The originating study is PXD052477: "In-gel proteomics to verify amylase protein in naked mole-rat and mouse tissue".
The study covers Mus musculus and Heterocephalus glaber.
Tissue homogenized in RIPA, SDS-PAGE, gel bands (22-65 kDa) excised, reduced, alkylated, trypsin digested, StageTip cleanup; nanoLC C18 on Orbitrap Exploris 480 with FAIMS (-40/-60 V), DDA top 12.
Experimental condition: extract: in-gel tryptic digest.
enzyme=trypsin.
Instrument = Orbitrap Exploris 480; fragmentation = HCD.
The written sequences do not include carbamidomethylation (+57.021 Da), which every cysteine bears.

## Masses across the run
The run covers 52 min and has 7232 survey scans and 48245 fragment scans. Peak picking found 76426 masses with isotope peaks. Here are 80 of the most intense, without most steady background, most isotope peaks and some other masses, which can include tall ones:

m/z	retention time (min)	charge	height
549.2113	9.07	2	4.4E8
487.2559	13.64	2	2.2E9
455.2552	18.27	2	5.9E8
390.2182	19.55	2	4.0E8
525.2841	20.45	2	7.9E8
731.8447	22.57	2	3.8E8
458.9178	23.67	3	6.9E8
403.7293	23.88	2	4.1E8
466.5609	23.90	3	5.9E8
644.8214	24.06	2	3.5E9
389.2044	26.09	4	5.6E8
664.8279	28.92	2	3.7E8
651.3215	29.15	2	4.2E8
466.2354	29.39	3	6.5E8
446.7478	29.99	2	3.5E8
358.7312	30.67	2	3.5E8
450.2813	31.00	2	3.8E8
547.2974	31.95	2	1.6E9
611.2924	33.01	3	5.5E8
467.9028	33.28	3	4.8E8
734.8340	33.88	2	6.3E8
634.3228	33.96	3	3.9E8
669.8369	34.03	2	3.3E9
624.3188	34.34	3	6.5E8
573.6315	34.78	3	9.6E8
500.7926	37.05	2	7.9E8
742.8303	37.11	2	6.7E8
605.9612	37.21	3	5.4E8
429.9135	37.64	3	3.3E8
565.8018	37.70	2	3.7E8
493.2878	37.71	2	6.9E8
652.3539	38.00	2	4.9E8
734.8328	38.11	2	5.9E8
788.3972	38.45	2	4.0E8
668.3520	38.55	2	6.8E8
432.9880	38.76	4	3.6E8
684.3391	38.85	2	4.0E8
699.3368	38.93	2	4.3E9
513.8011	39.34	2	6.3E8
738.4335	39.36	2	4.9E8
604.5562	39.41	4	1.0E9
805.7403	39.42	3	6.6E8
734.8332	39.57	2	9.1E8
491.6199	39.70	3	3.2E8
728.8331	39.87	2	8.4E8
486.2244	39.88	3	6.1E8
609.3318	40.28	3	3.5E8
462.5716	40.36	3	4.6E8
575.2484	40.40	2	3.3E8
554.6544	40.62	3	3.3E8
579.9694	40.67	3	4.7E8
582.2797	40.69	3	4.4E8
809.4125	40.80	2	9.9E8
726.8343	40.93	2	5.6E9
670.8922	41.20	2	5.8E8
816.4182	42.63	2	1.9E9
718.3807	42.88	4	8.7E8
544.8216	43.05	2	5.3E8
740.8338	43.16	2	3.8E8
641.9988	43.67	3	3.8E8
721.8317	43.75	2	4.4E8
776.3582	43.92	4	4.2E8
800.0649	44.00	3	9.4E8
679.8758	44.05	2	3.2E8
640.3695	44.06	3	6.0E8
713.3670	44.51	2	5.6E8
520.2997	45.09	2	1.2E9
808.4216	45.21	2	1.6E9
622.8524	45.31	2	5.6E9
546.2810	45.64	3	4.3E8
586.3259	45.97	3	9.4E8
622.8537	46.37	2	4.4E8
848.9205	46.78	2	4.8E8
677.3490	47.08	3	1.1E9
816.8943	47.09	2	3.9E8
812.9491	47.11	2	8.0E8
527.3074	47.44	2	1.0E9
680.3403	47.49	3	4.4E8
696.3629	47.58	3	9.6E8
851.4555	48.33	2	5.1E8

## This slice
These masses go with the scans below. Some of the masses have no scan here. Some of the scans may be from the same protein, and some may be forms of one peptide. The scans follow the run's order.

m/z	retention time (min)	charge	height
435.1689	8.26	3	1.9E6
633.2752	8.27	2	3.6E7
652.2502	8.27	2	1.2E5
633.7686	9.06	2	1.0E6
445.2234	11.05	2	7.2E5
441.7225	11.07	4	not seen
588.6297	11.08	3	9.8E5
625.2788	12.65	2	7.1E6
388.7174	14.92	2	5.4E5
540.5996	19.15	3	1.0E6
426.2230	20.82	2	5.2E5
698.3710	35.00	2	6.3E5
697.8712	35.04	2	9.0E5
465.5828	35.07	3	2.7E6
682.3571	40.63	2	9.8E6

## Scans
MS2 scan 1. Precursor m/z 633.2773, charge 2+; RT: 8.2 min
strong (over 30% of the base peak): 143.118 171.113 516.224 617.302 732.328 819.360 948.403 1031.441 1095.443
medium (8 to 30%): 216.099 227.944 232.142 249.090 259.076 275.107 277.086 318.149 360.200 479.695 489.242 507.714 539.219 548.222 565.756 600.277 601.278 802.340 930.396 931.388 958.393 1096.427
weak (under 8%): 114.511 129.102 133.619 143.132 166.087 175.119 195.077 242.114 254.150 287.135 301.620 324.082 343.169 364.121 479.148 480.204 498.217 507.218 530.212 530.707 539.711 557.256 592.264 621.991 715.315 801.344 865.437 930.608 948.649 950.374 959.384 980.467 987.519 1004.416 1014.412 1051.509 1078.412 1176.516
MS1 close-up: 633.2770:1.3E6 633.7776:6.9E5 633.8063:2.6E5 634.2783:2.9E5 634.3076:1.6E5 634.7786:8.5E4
Ranking:
  AVM[Oxidation]ESDQEQGR (near certain, 99%)
Interpreted peaks:
y8 948.403
y7 819.360
a2 143.118
y9-CH4SO 1031.441
y5 617.302
y9 1095.443
y6 732.328
b2 171.113
y9-CH4SO(2+) 516.224
int. M[Oxidation]E 277.086
b3 318.149
y3 360.200
y4 489.242
y2 232.142
int. M[Oxidation]E-CO 249.090
y8-H2O 930.396
precursor-CH4SO(2+) 601.278
y9(2+) 548.222
y5-NH3 600.277
y7-NH3 802.340
int. M[Oxidation]E-H2O 259.076
y9-H2O(2+) 539.219
y9-NH3(2+) 539.711
int. M[Oxidation]ES 364.121
y1 175.119
y7-H2O 801.344
y3-NH3 343.169
y9-NH3 1078.412
int. M[Oxidation]ESD 479.148
b3-CH4SO 254.150

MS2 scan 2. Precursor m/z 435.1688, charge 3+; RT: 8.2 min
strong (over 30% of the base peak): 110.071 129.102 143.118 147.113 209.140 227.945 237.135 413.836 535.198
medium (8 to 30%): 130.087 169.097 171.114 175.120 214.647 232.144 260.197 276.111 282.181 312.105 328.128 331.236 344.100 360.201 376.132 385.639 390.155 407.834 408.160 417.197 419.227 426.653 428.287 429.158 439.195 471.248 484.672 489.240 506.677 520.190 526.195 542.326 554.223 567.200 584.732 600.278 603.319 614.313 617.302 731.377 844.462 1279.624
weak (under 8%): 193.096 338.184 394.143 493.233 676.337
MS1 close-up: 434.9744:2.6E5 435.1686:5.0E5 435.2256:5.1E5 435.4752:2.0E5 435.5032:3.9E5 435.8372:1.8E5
Relative to scan 1, this peptide measures about 37.94 Da heavier. Shared peaks include scan 1's b2, y1, y2, y3, y4 and y5. Moved by the same mass, divided by the ion's charge: scan 1's y9(2+) to 567.200.
Ranking:
  AVM[Oxidation]ESDQEQGR with a calcium ion in place of two protons (+37.947 Da); the site is not settled (very likely, 90%)
Interpreted peaks:
y9-CH4SO(2+) 535.198
precursor-CH4SO(3+) 413.836
a2 143.118
y7(2+) 429.158
y3 360.201
y5 617.302
y1 175.120
y9(2+) 567.200
y5-NH3 600.278
y6(2+) 385.639
b2 171.114
y8-H2O(2+) 484.672
y4 489.240
y2 232.144

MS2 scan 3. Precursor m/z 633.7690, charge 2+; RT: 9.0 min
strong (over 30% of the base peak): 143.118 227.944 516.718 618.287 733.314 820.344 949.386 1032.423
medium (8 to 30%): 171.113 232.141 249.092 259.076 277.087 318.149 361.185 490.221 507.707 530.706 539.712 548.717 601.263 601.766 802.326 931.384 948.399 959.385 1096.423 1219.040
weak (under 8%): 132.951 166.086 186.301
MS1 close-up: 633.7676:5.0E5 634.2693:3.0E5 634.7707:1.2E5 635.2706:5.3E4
Compared with scan 1, the neutral mass is about 0.98 Da heavier. Recurring here: that scan's b2, b3 and y2. Moved by the same mass: scan 1's y3 to 361.185, y5 to 618.287, y6 to 733.314, y7 to 820.344, y8 to 949.386.
Ranking:
  AVM[Oxidation]ESDQEQ[Deamidated]GR (near certain, 98%)
Interpreted peaks:
y7 820.344
y8 949.386
a2 143.118
y9-CH4SO 1032.423
y5 618.287
y9-CH4SO(2+) 516.718
y6 733.314
y9 1096.423
b2 171.113
y2 232.141
int. M[Oxidation]E 277.087
b3 318.149
y9(2+) 548.717
y8-H2O 931.384
y9-H2O(2+) 539.712
precursor-CH4SO(2+) 601.766
int. M[Oxidation]E-CO 249.092
y3 361.185
y5-NH3 601.263
int. M[Oxidation]E-H2O 259.076

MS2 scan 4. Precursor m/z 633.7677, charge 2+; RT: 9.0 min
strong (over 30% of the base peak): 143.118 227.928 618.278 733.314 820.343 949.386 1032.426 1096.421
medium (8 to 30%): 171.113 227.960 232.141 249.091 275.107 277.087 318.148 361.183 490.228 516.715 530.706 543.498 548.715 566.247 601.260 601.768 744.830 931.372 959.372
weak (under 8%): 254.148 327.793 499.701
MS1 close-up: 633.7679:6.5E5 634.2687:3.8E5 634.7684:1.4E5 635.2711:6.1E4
Same precursor as scan 3 and at about the same time. Shared peaks include that scan's y2, y3, y5, y6, y7, y8, y9 and y9(2+).
Ranking:
  AVM[Oxidation]ESDQEQ[Deamidated]GR (near certain, 99%)
Interpreted peaks:
y8 949.386
y7 820.343
a2 143.118
y9-CH4SO 1032.426
y9 1096.421
y6 733.314
y5 618.278
b2 171.113
y9-CH4SO(2+) 516.715
y8-H2O 931.372
y4 490.228
int. M[Oxidation]E 277.087
y2 232.141
b3 318.148
y3 361.183
int. M[Oxidation]E-CO 249.091
precursor-CH4SO(2+) 601.768
y9(2+) 548.715
y5-NH3 601.260
b3-CH4SO 254.148

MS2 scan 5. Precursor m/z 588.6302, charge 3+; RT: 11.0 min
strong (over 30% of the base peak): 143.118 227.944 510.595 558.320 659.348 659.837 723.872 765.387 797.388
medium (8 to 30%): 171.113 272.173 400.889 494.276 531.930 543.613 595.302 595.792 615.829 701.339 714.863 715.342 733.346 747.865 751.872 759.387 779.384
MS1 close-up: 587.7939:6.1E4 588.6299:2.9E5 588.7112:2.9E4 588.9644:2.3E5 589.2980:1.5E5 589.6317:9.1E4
Compared with scan 2, this peptide measures about 460.38 Da heavier. Shared peaks include that scan's b2. Moved by the same mass, divided by the ion's charge: scan 2's y6(2+) to 615.829 (y10(2+) here), y7(2+) to 659.348 (y11(2+) here), y9(2+) to 797.388 (y13(2+) here).
Ranking:
  AVM[Oxidation]ESDQEQGRTLRK (very likely, 90%)
Interpreted peaks:
y13-CH4SO(2+) 765.387
y13(2+) 797.388
y12(2+) 723.872
y11(2+) 659.348
a2 143.118
y9(2+) 558.320
b2 171.113
y12-H2O(2+) 714.863
y10(2+) 615.829
y13(3+) 531.930

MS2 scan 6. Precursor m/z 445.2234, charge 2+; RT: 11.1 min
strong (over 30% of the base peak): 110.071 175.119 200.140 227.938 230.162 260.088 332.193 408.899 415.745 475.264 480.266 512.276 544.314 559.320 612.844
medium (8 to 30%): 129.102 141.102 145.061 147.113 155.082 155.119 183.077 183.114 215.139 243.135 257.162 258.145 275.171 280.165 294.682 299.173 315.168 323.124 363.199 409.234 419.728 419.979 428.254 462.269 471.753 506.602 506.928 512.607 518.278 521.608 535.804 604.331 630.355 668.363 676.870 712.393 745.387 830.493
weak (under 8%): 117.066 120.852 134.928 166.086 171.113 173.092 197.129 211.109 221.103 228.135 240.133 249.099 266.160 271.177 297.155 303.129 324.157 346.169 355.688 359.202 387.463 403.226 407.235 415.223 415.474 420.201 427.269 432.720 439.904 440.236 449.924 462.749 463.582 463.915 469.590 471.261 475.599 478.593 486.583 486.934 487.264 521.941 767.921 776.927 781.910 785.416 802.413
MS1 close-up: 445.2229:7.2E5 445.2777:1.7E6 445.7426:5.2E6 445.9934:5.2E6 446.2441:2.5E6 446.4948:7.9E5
Ranking:
  SGDAPVSTR (near certain, 99%)
Interpreted peaks:
y5 559.320
b3 260.088
y1 175.119
y5(2+) 280.165
y6 630.355
y4 462.269
b2 145.061
y7 745.387
y3 363.199
y3-NH3 346.169
y8 802.413
a2 117.066

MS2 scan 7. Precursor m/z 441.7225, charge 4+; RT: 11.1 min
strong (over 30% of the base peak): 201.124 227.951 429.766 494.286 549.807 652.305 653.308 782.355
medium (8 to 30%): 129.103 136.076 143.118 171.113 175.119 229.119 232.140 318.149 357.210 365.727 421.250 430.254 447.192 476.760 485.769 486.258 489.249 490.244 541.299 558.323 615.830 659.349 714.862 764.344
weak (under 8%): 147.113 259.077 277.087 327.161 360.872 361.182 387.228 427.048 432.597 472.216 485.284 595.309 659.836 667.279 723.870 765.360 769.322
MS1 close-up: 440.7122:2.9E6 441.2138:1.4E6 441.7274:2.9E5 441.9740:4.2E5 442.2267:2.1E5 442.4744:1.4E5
The same neutral mass as scan 5, in a different charge state and at about the same time. Recurring here: that scan's b2, y9(2+), y10(2+), y11(2+) and y12(2+).
Ranking:
  AVM[Oxidation]ESDQEQGRTLRK (near certain, 99%)
Interpreted peaks:
y8(2+) 494.286
y7(2+) 429.766
y9-NH3(2+) 549.807
a2 143.118
y9(2+) 558.323
b3 318.149
y7-NH3(2+) 421.250
y11(2+) 659.349
y1-H2O 129.103
b4 447.192
b2 171.113
y12-H2O(2+) 714.862
y10(2+) 615.830
y8-H2O(2+) 485.284
y1 147.113
y12(2+) 723.870

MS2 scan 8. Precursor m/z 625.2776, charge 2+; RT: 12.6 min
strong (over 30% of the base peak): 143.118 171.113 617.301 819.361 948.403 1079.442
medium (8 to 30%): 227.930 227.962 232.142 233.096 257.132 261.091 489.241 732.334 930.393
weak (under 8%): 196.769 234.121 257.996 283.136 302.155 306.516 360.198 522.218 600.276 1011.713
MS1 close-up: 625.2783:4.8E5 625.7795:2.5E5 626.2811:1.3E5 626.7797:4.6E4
Against scan 1, this peptide measures about 16.00 Da lighter. The peaks in common include that scan's b2, y2, y3, y4, y5, y6, y7 and y8. Shifted by that mass: scan 1's b3 to 302.155, y9 to 1079.442.
Ranking:
  AVMESDQEQGR (near certain, 99%)
Interpreted peaks:
y7 819.361
y9 1079.442
y8 948.403
a2 143.118
y5 617.301
b2 171.113
int. ME 261.091
y6 732.334
int. ME-CO 233.096
y2 232.142
y8-H2O 930.393
y4 489.241
y5-NH3 600.276
y3 360.198
b3 302.155

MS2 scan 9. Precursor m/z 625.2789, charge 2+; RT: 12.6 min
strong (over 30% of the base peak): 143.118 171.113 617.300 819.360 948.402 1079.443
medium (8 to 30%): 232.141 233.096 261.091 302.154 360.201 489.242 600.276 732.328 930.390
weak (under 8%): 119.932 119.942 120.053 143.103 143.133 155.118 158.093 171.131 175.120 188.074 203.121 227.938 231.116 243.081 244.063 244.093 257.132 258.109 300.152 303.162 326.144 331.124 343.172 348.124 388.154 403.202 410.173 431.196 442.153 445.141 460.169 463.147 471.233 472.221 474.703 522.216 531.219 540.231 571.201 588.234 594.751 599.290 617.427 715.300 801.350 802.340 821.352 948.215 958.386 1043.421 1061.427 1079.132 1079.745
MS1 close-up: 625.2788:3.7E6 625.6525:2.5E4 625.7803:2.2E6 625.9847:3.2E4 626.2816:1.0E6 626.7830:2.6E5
Same precursor as scan 8 and at about the same time. Recurring here: scan 8's y2, y3, y4, y5, y6, y7, y8 and y9.
Ranking:
  AVMESDQEQGR (near certain, 99%)
Interpreted peaks:
y7 819.360
y9 1079.443
y8 948.402
a2 143.118
b2 171.113
y5 617.300
y6 732.328
int. ME 261.091
int. ME-CO 233.096
y8-H2O 930.390
y3 360.201
y4 489.242
y2 232.141
y5-NH3 600.276
b3 302.154
y7-NH3 802.340
int. MES 348.124
y9-H2O 1061.427
y7-H2O 801.350
int. VM-CO 203.121
y9-H2O(2+) 531.219
y1 175.120
y3-NH3 343.172
y5-H2O 599.290
int. MESD 463.147
int. VM 231.116
int. SDQ 331.124
y5-H2O(2+) 300.152
int. ESDQ 460.169
y1-NH3 158.093
a4 403.202
int. DQ 244.093
int. QE 258.109
b4 431.196
y4-H2O 471.233
y6-NH3 715.300
int. ME-H2O 243.081
y8(2+) 474.703

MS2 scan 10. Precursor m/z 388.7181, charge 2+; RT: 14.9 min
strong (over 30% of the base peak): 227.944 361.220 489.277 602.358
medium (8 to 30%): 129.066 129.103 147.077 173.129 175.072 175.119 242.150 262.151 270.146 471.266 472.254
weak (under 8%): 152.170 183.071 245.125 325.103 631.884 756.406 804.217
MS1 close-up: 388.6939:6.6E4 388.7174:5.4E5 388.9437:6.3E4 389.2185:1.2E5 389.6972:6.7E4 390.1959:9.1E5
Ranking:
  SSIQVSR (very likely, 85%)
  SSLQVSR (long shot, 10%)
These differ only by I and L, which have the same mass.
Interpreted peaks, taking the likeliest candidate:
y4 489.277
y5 602.358
y3 361.220
a2 147.077
y4-NH3 472.254
y4-H2O 471.266
y1 175.119
b2 175.072
y2 262.151
b3-H2O 270.146
int. IQ 242.150
y2-NH3 245.125

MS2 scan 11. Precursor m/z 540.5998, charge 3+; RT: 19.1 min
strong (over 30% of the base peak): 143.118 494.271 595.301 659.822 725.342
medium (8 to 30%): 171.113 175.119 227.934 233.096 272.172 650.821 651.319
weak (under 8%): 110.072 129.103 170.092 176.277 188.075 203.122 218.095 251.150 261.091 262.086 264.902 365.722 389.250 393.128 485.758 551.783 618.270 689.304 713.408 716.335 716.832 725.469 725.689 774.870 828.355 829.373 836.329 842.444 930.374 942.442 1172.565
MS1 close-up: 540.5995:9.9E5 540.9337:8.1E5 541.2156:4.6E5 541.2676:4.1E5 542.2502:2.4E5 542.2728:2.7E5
Against scan 9, the neutral mass is about 370.23 Da heavier. Recurring here: that scan's b2 and y1. Moved by the same mass, divided by the ion's charge: that scan's y8(2+) to 659.822 (y11(2+) here).
Ranking:
  AVMESDQEQGRTLR (near certain, 99%)
Interpreted peaks:
y12(2+) 725.342
y10(2+) 595.301
y11(2+) 659.822
a2 143.118
y8(2+) 494.271
b2 171.113
y11-H2O(2+) iso1 651.319
y11-H2O(2+) 650.821
int. ME-CO 233.096
y1 175.119
y12-NH3(2+) 716.832
y9(2+) 551.783
y3 389.250
y6(2+) 365.722
y7-NH3 842.444
y10-NH3 1172.565
y12-H2O(2+) 716.335
int. ME 261.091
y8-NH3(2+) 485.758
y6-NH3 713.408
y13(2+) 774.870

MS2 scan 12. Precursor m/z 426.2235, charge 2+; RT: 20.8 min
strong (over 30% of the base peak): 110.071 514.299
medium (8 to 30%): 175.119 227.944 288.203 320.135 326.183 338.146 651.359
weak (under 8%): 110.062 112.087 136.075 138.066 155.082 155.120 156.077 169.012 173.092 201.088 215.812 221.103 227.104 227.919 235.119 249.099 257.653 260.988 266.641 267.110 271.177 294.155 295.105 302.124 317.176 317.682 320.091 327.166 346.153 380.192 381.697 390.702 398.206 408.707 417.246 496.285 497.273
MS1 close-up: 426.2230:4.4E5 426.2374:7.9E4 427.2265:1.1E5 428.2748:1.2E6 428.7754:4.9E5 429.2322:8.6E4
Ranking:
  AEHPELR (near certain, 99%)
Interpreted peaks:
y4 514.299
imm H 110.071
y5(2+) 326.183
y2 288.203
y5 651.359
b3 338.146
b3-H2O 320.135
y1 175.119
a2 173.092
y4-NH3 497.273
y5-H2O(2+) 317.176
int. EH 267.110
int. EH-H2O 249.099
b2 201.088
y3 417.246
y6-H2O(2+) 381.697
y2-NH3 271.177
int. PE 227.104
y4(2+) 257.653
int. HP 235.119
y6(2+) 390.702
imm R-NH3 112.087
y4-H2O 496.285

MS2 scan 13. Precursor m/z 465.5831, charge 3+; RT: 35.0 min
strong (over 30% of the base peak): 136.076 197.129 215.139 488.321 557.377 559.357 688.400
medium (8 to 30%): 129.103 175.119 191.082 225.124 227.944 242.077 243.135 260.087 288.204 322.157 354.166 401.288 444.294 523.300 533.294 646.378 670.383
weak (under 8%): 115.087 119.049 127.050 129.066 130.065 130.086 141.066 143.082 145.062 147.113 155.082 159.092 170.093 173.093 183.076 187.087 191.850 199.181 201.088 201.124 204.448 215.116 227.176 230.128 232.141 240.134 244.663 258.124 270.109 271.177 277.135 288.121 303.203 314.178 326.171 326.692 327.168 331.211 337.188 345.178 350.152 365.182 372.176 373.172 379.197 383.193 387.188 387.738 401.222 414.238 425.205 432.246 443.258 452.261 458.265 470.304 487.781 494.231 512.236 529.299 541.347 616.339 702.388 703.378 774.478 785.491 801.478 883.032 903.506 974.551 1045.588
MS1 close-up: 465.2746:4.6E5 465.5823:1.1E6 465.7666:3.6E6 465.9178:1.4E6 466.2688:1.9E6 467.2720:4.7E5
Ranking:
  YWAAEKITEGVK (near certain, 99%)
Interpreted peaks:
imm Y 136.076
y10(2+) 523.300
y1-H2O 129.103
y5 533.294
a2 322.157
y6 646.378
y1 147.113
y7 774.478
y9(2+) 487.781
y1-NH3 130.086
imm W 159.092
y8-H2O(2+) 443.258
y3 303.203
y9 974.551
y11(2+) 616.339
b2 350.152
y7(2+) 387.738
y8(2+) 452.261
y4 432.246
y4-H2O 414.238
y10 1045.588
Further peaks fit a co-eluting peptide: GSDIIIVGR/2 at m/z 465.27, with b2 145.062, y1 175.119, y2 232.141, b3 260.087, y3 331.211, b4 373.172, y4 444.294, y5 557.377, y7 785.491

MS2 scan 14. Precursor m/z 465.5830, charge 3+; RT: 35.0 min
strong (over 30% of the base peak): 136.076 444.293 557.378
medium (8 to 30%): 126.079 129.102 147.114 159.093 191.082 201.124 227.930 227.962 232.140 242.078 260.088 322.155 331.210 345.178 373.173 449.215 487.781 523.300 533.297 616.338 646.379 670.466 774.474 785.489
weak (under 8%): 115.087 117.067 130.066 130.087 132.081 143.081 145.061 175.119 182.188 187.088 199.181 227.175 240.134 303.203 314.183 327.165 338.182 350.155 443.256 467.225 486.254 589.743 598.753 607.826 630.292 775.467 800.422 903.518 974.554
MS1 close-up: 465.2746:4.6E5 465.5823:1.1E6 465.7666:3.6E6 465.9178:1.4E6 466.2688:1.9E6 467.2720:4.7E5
The same precursor as scan 13 and at about the same time. The peaks in common include that scan's y3, y5, y6, y7, y9, y9(2+), y10(2+) and y11(2+).
Ranking:
  YWAAEKITEGVK (near certain, 99%)
Interpreted peaks:
imm Y 136.076
y10(2+) 523.300
y1-H2O 129.102
y6 646.379
y5 533.297
a2 322.155
imm W 159.093
y9(2+) 487.781
y1 147.114
y7 774.474
y11(2+) 616.338
y1-NH3 130.087
y9 974.554
y3 303.203
b2 350.155
y8 903.518
y11-NH3(2+) 607.826
y8-H2O(2+) 443.256
Further peaks fit a co-eluting peptide: GSDIIIVGR/2 at m/z 465.27, with b2 145.061, y1 175.119, y2 232.140, b3 260.088, y3 331.210, b4 373.173, y4 444.293, b5 486.254, y5 557.378, y6 670.466, y7 785.489

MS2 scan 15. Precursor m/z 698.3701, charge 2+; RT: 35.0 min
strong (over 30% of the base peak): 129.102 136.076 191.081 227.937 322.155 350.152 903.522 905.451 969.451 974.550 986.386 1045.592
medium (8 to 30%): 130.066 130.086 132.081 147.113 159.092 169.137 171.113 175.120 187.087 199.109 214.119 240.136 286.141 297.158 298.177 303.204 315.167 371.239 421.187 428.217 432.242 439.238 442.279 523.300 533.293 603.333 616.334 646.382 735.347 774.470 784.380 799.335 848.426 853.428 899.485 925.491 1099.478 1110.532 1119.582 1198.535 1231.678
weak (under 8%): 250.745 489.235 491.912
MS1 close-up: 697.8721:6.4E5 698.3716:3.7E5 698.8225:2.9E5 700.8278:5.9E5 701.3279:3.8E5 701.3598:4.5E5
Ranking:
  YWAAEKITEGVK picked at isotope +1 (near certain, 99%)
Interpreted peaks:
y10 1045.592
a2 322.155
b2 350.152
y9 974.550
imm Y 136.076
y8 903.522
y1-H2O 129.102
y10(2+) 523.300
imm W 159.092
y5 533.293
y6 646.382
y7 774.470
y1 147.113
y11(2+) 616.334
b3 421.187
y11 1231.678
y3 303.204
y1-NH3 130.086
int. EGV 286.141
y4 432.242

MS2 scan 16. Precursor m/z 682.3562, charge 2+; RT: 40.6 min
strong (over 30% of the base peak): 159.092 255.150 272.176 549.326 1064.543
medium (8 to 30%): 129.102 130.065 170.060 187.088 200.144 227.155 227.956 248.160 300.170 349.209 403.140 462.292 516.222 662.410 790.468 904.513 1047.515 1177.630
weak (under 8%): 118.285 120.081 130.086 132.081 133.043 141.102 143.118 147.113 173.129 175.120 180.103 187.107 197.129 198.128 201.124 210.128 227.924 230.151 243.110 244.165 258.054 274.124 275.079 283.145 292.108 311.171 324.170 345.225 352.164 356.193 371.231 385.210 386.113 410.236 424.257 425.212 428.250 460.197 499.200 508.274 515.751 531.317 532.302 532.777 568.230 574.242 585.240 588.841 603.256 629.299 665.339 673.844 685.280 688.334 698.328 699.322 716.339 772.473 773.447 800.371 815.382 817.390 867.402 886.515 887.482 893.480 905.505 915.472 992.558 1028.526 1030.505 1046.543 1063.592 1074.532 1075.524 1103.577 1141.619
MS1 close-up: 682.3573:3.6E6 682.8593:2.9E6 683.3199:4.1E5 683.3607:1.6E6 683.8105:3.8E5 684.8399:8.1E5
Ranking:
  WICNQLSLTTK (near certain, 99%)
Interpreted peaks:
a2 272.176
y9 1064.543
imm W 159.092
y5 549.326
y8 904.513
y10 1177.630
y6 662.410
y3 349.209
int. CNQ 403.140
b2 300.170
y2 248.160
y4 462.292
y7 790.468
y1-H2O 129.102
y9-NH3 1047.515
int. ICNQ 516.222
y1 147.113
imm C(cam) 133.043
y7-NH3 773.447
int. CN 275.079
y9-H2O 1046.543
b5-NH3 685.280
precursor-NH3(2+) 673.844
b3 460.197
int. NQ 243.110
int. NQL 356.193
y1-NH3 130.086
y8-NH3 887.482
y2-H2O 230.151
int. IC 274.124
y9(2+) 532.777
y5-H2O 531.317
b4 574.242
int. LS-CO 173.129
y5-NH3 532.302
b6 815.382
int. LS 201.124

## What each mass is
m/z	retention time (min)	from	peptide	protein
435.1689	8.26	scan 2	AVM[Oxidation]ESDQEQGR plus a calcium ion in place of two protons (+37.947 Da), site not determined	Scrn1
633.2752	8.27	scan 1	AVM[Oxidation]ESDQEQGR	Scrn1
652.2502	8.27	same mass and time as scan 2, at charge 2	AVM[Oxidation]ESDQEQGR, carrying a calcium ion in place of two protons (+37.947 Da) at an undetermined site	Scrn1
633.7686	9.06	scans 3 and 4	AVM[Oxidation]ESDQEQ[Deamidated]GR	Scrn1
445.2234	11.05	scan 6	SGDAPVSTR	Sfxn3
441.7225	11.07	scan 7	AVM[Oxidation]ESDQEQGRTLRK	Scrn1
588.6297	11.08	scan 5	AVM[Oxidation]ESDQEQGRTLRK	Scrn1
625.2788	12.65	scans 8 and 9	AVMESDQEQGR	Scrn1
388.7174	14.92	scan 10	SSIQVSR	Sfxn3
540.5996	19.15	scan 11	AVMESDQEQGRTLR	Scrn1
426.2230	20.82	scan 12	AEHPELR	Scrn1 (or a close relative)
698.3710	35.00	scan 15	YWAAEKITEGVK picked at isotope +1	Scrn1
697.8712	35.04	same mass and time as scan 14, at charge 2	YWAAEKITEGVK	Scrn1
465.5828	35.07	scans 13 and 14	YWAAEKITEGVK	Scrn1
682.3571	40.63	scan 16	WICNQLSLTTK	Scrn1

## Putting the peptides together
- Scans 1, 2, 3, 4, 5, 7, 8, 9, 11, 12, 13, 14, 15 and 16: 6 peptides of Secernin-1 isoform X2 (Scrn1, A0AAX6NY20, Heterocephalus glaber). These scans cover residues 174-196, 199-205 and 356-370 of its 414 residues. 1 of the peptides could also come from a close relative.
- Scans 6 and 10: 2 peptides of Sidoreflexin (Sfxn3, A0AAX6Q368, Heterocephalus glaber). These scans cover residues 136-144 and 290-296 of its 321 residues.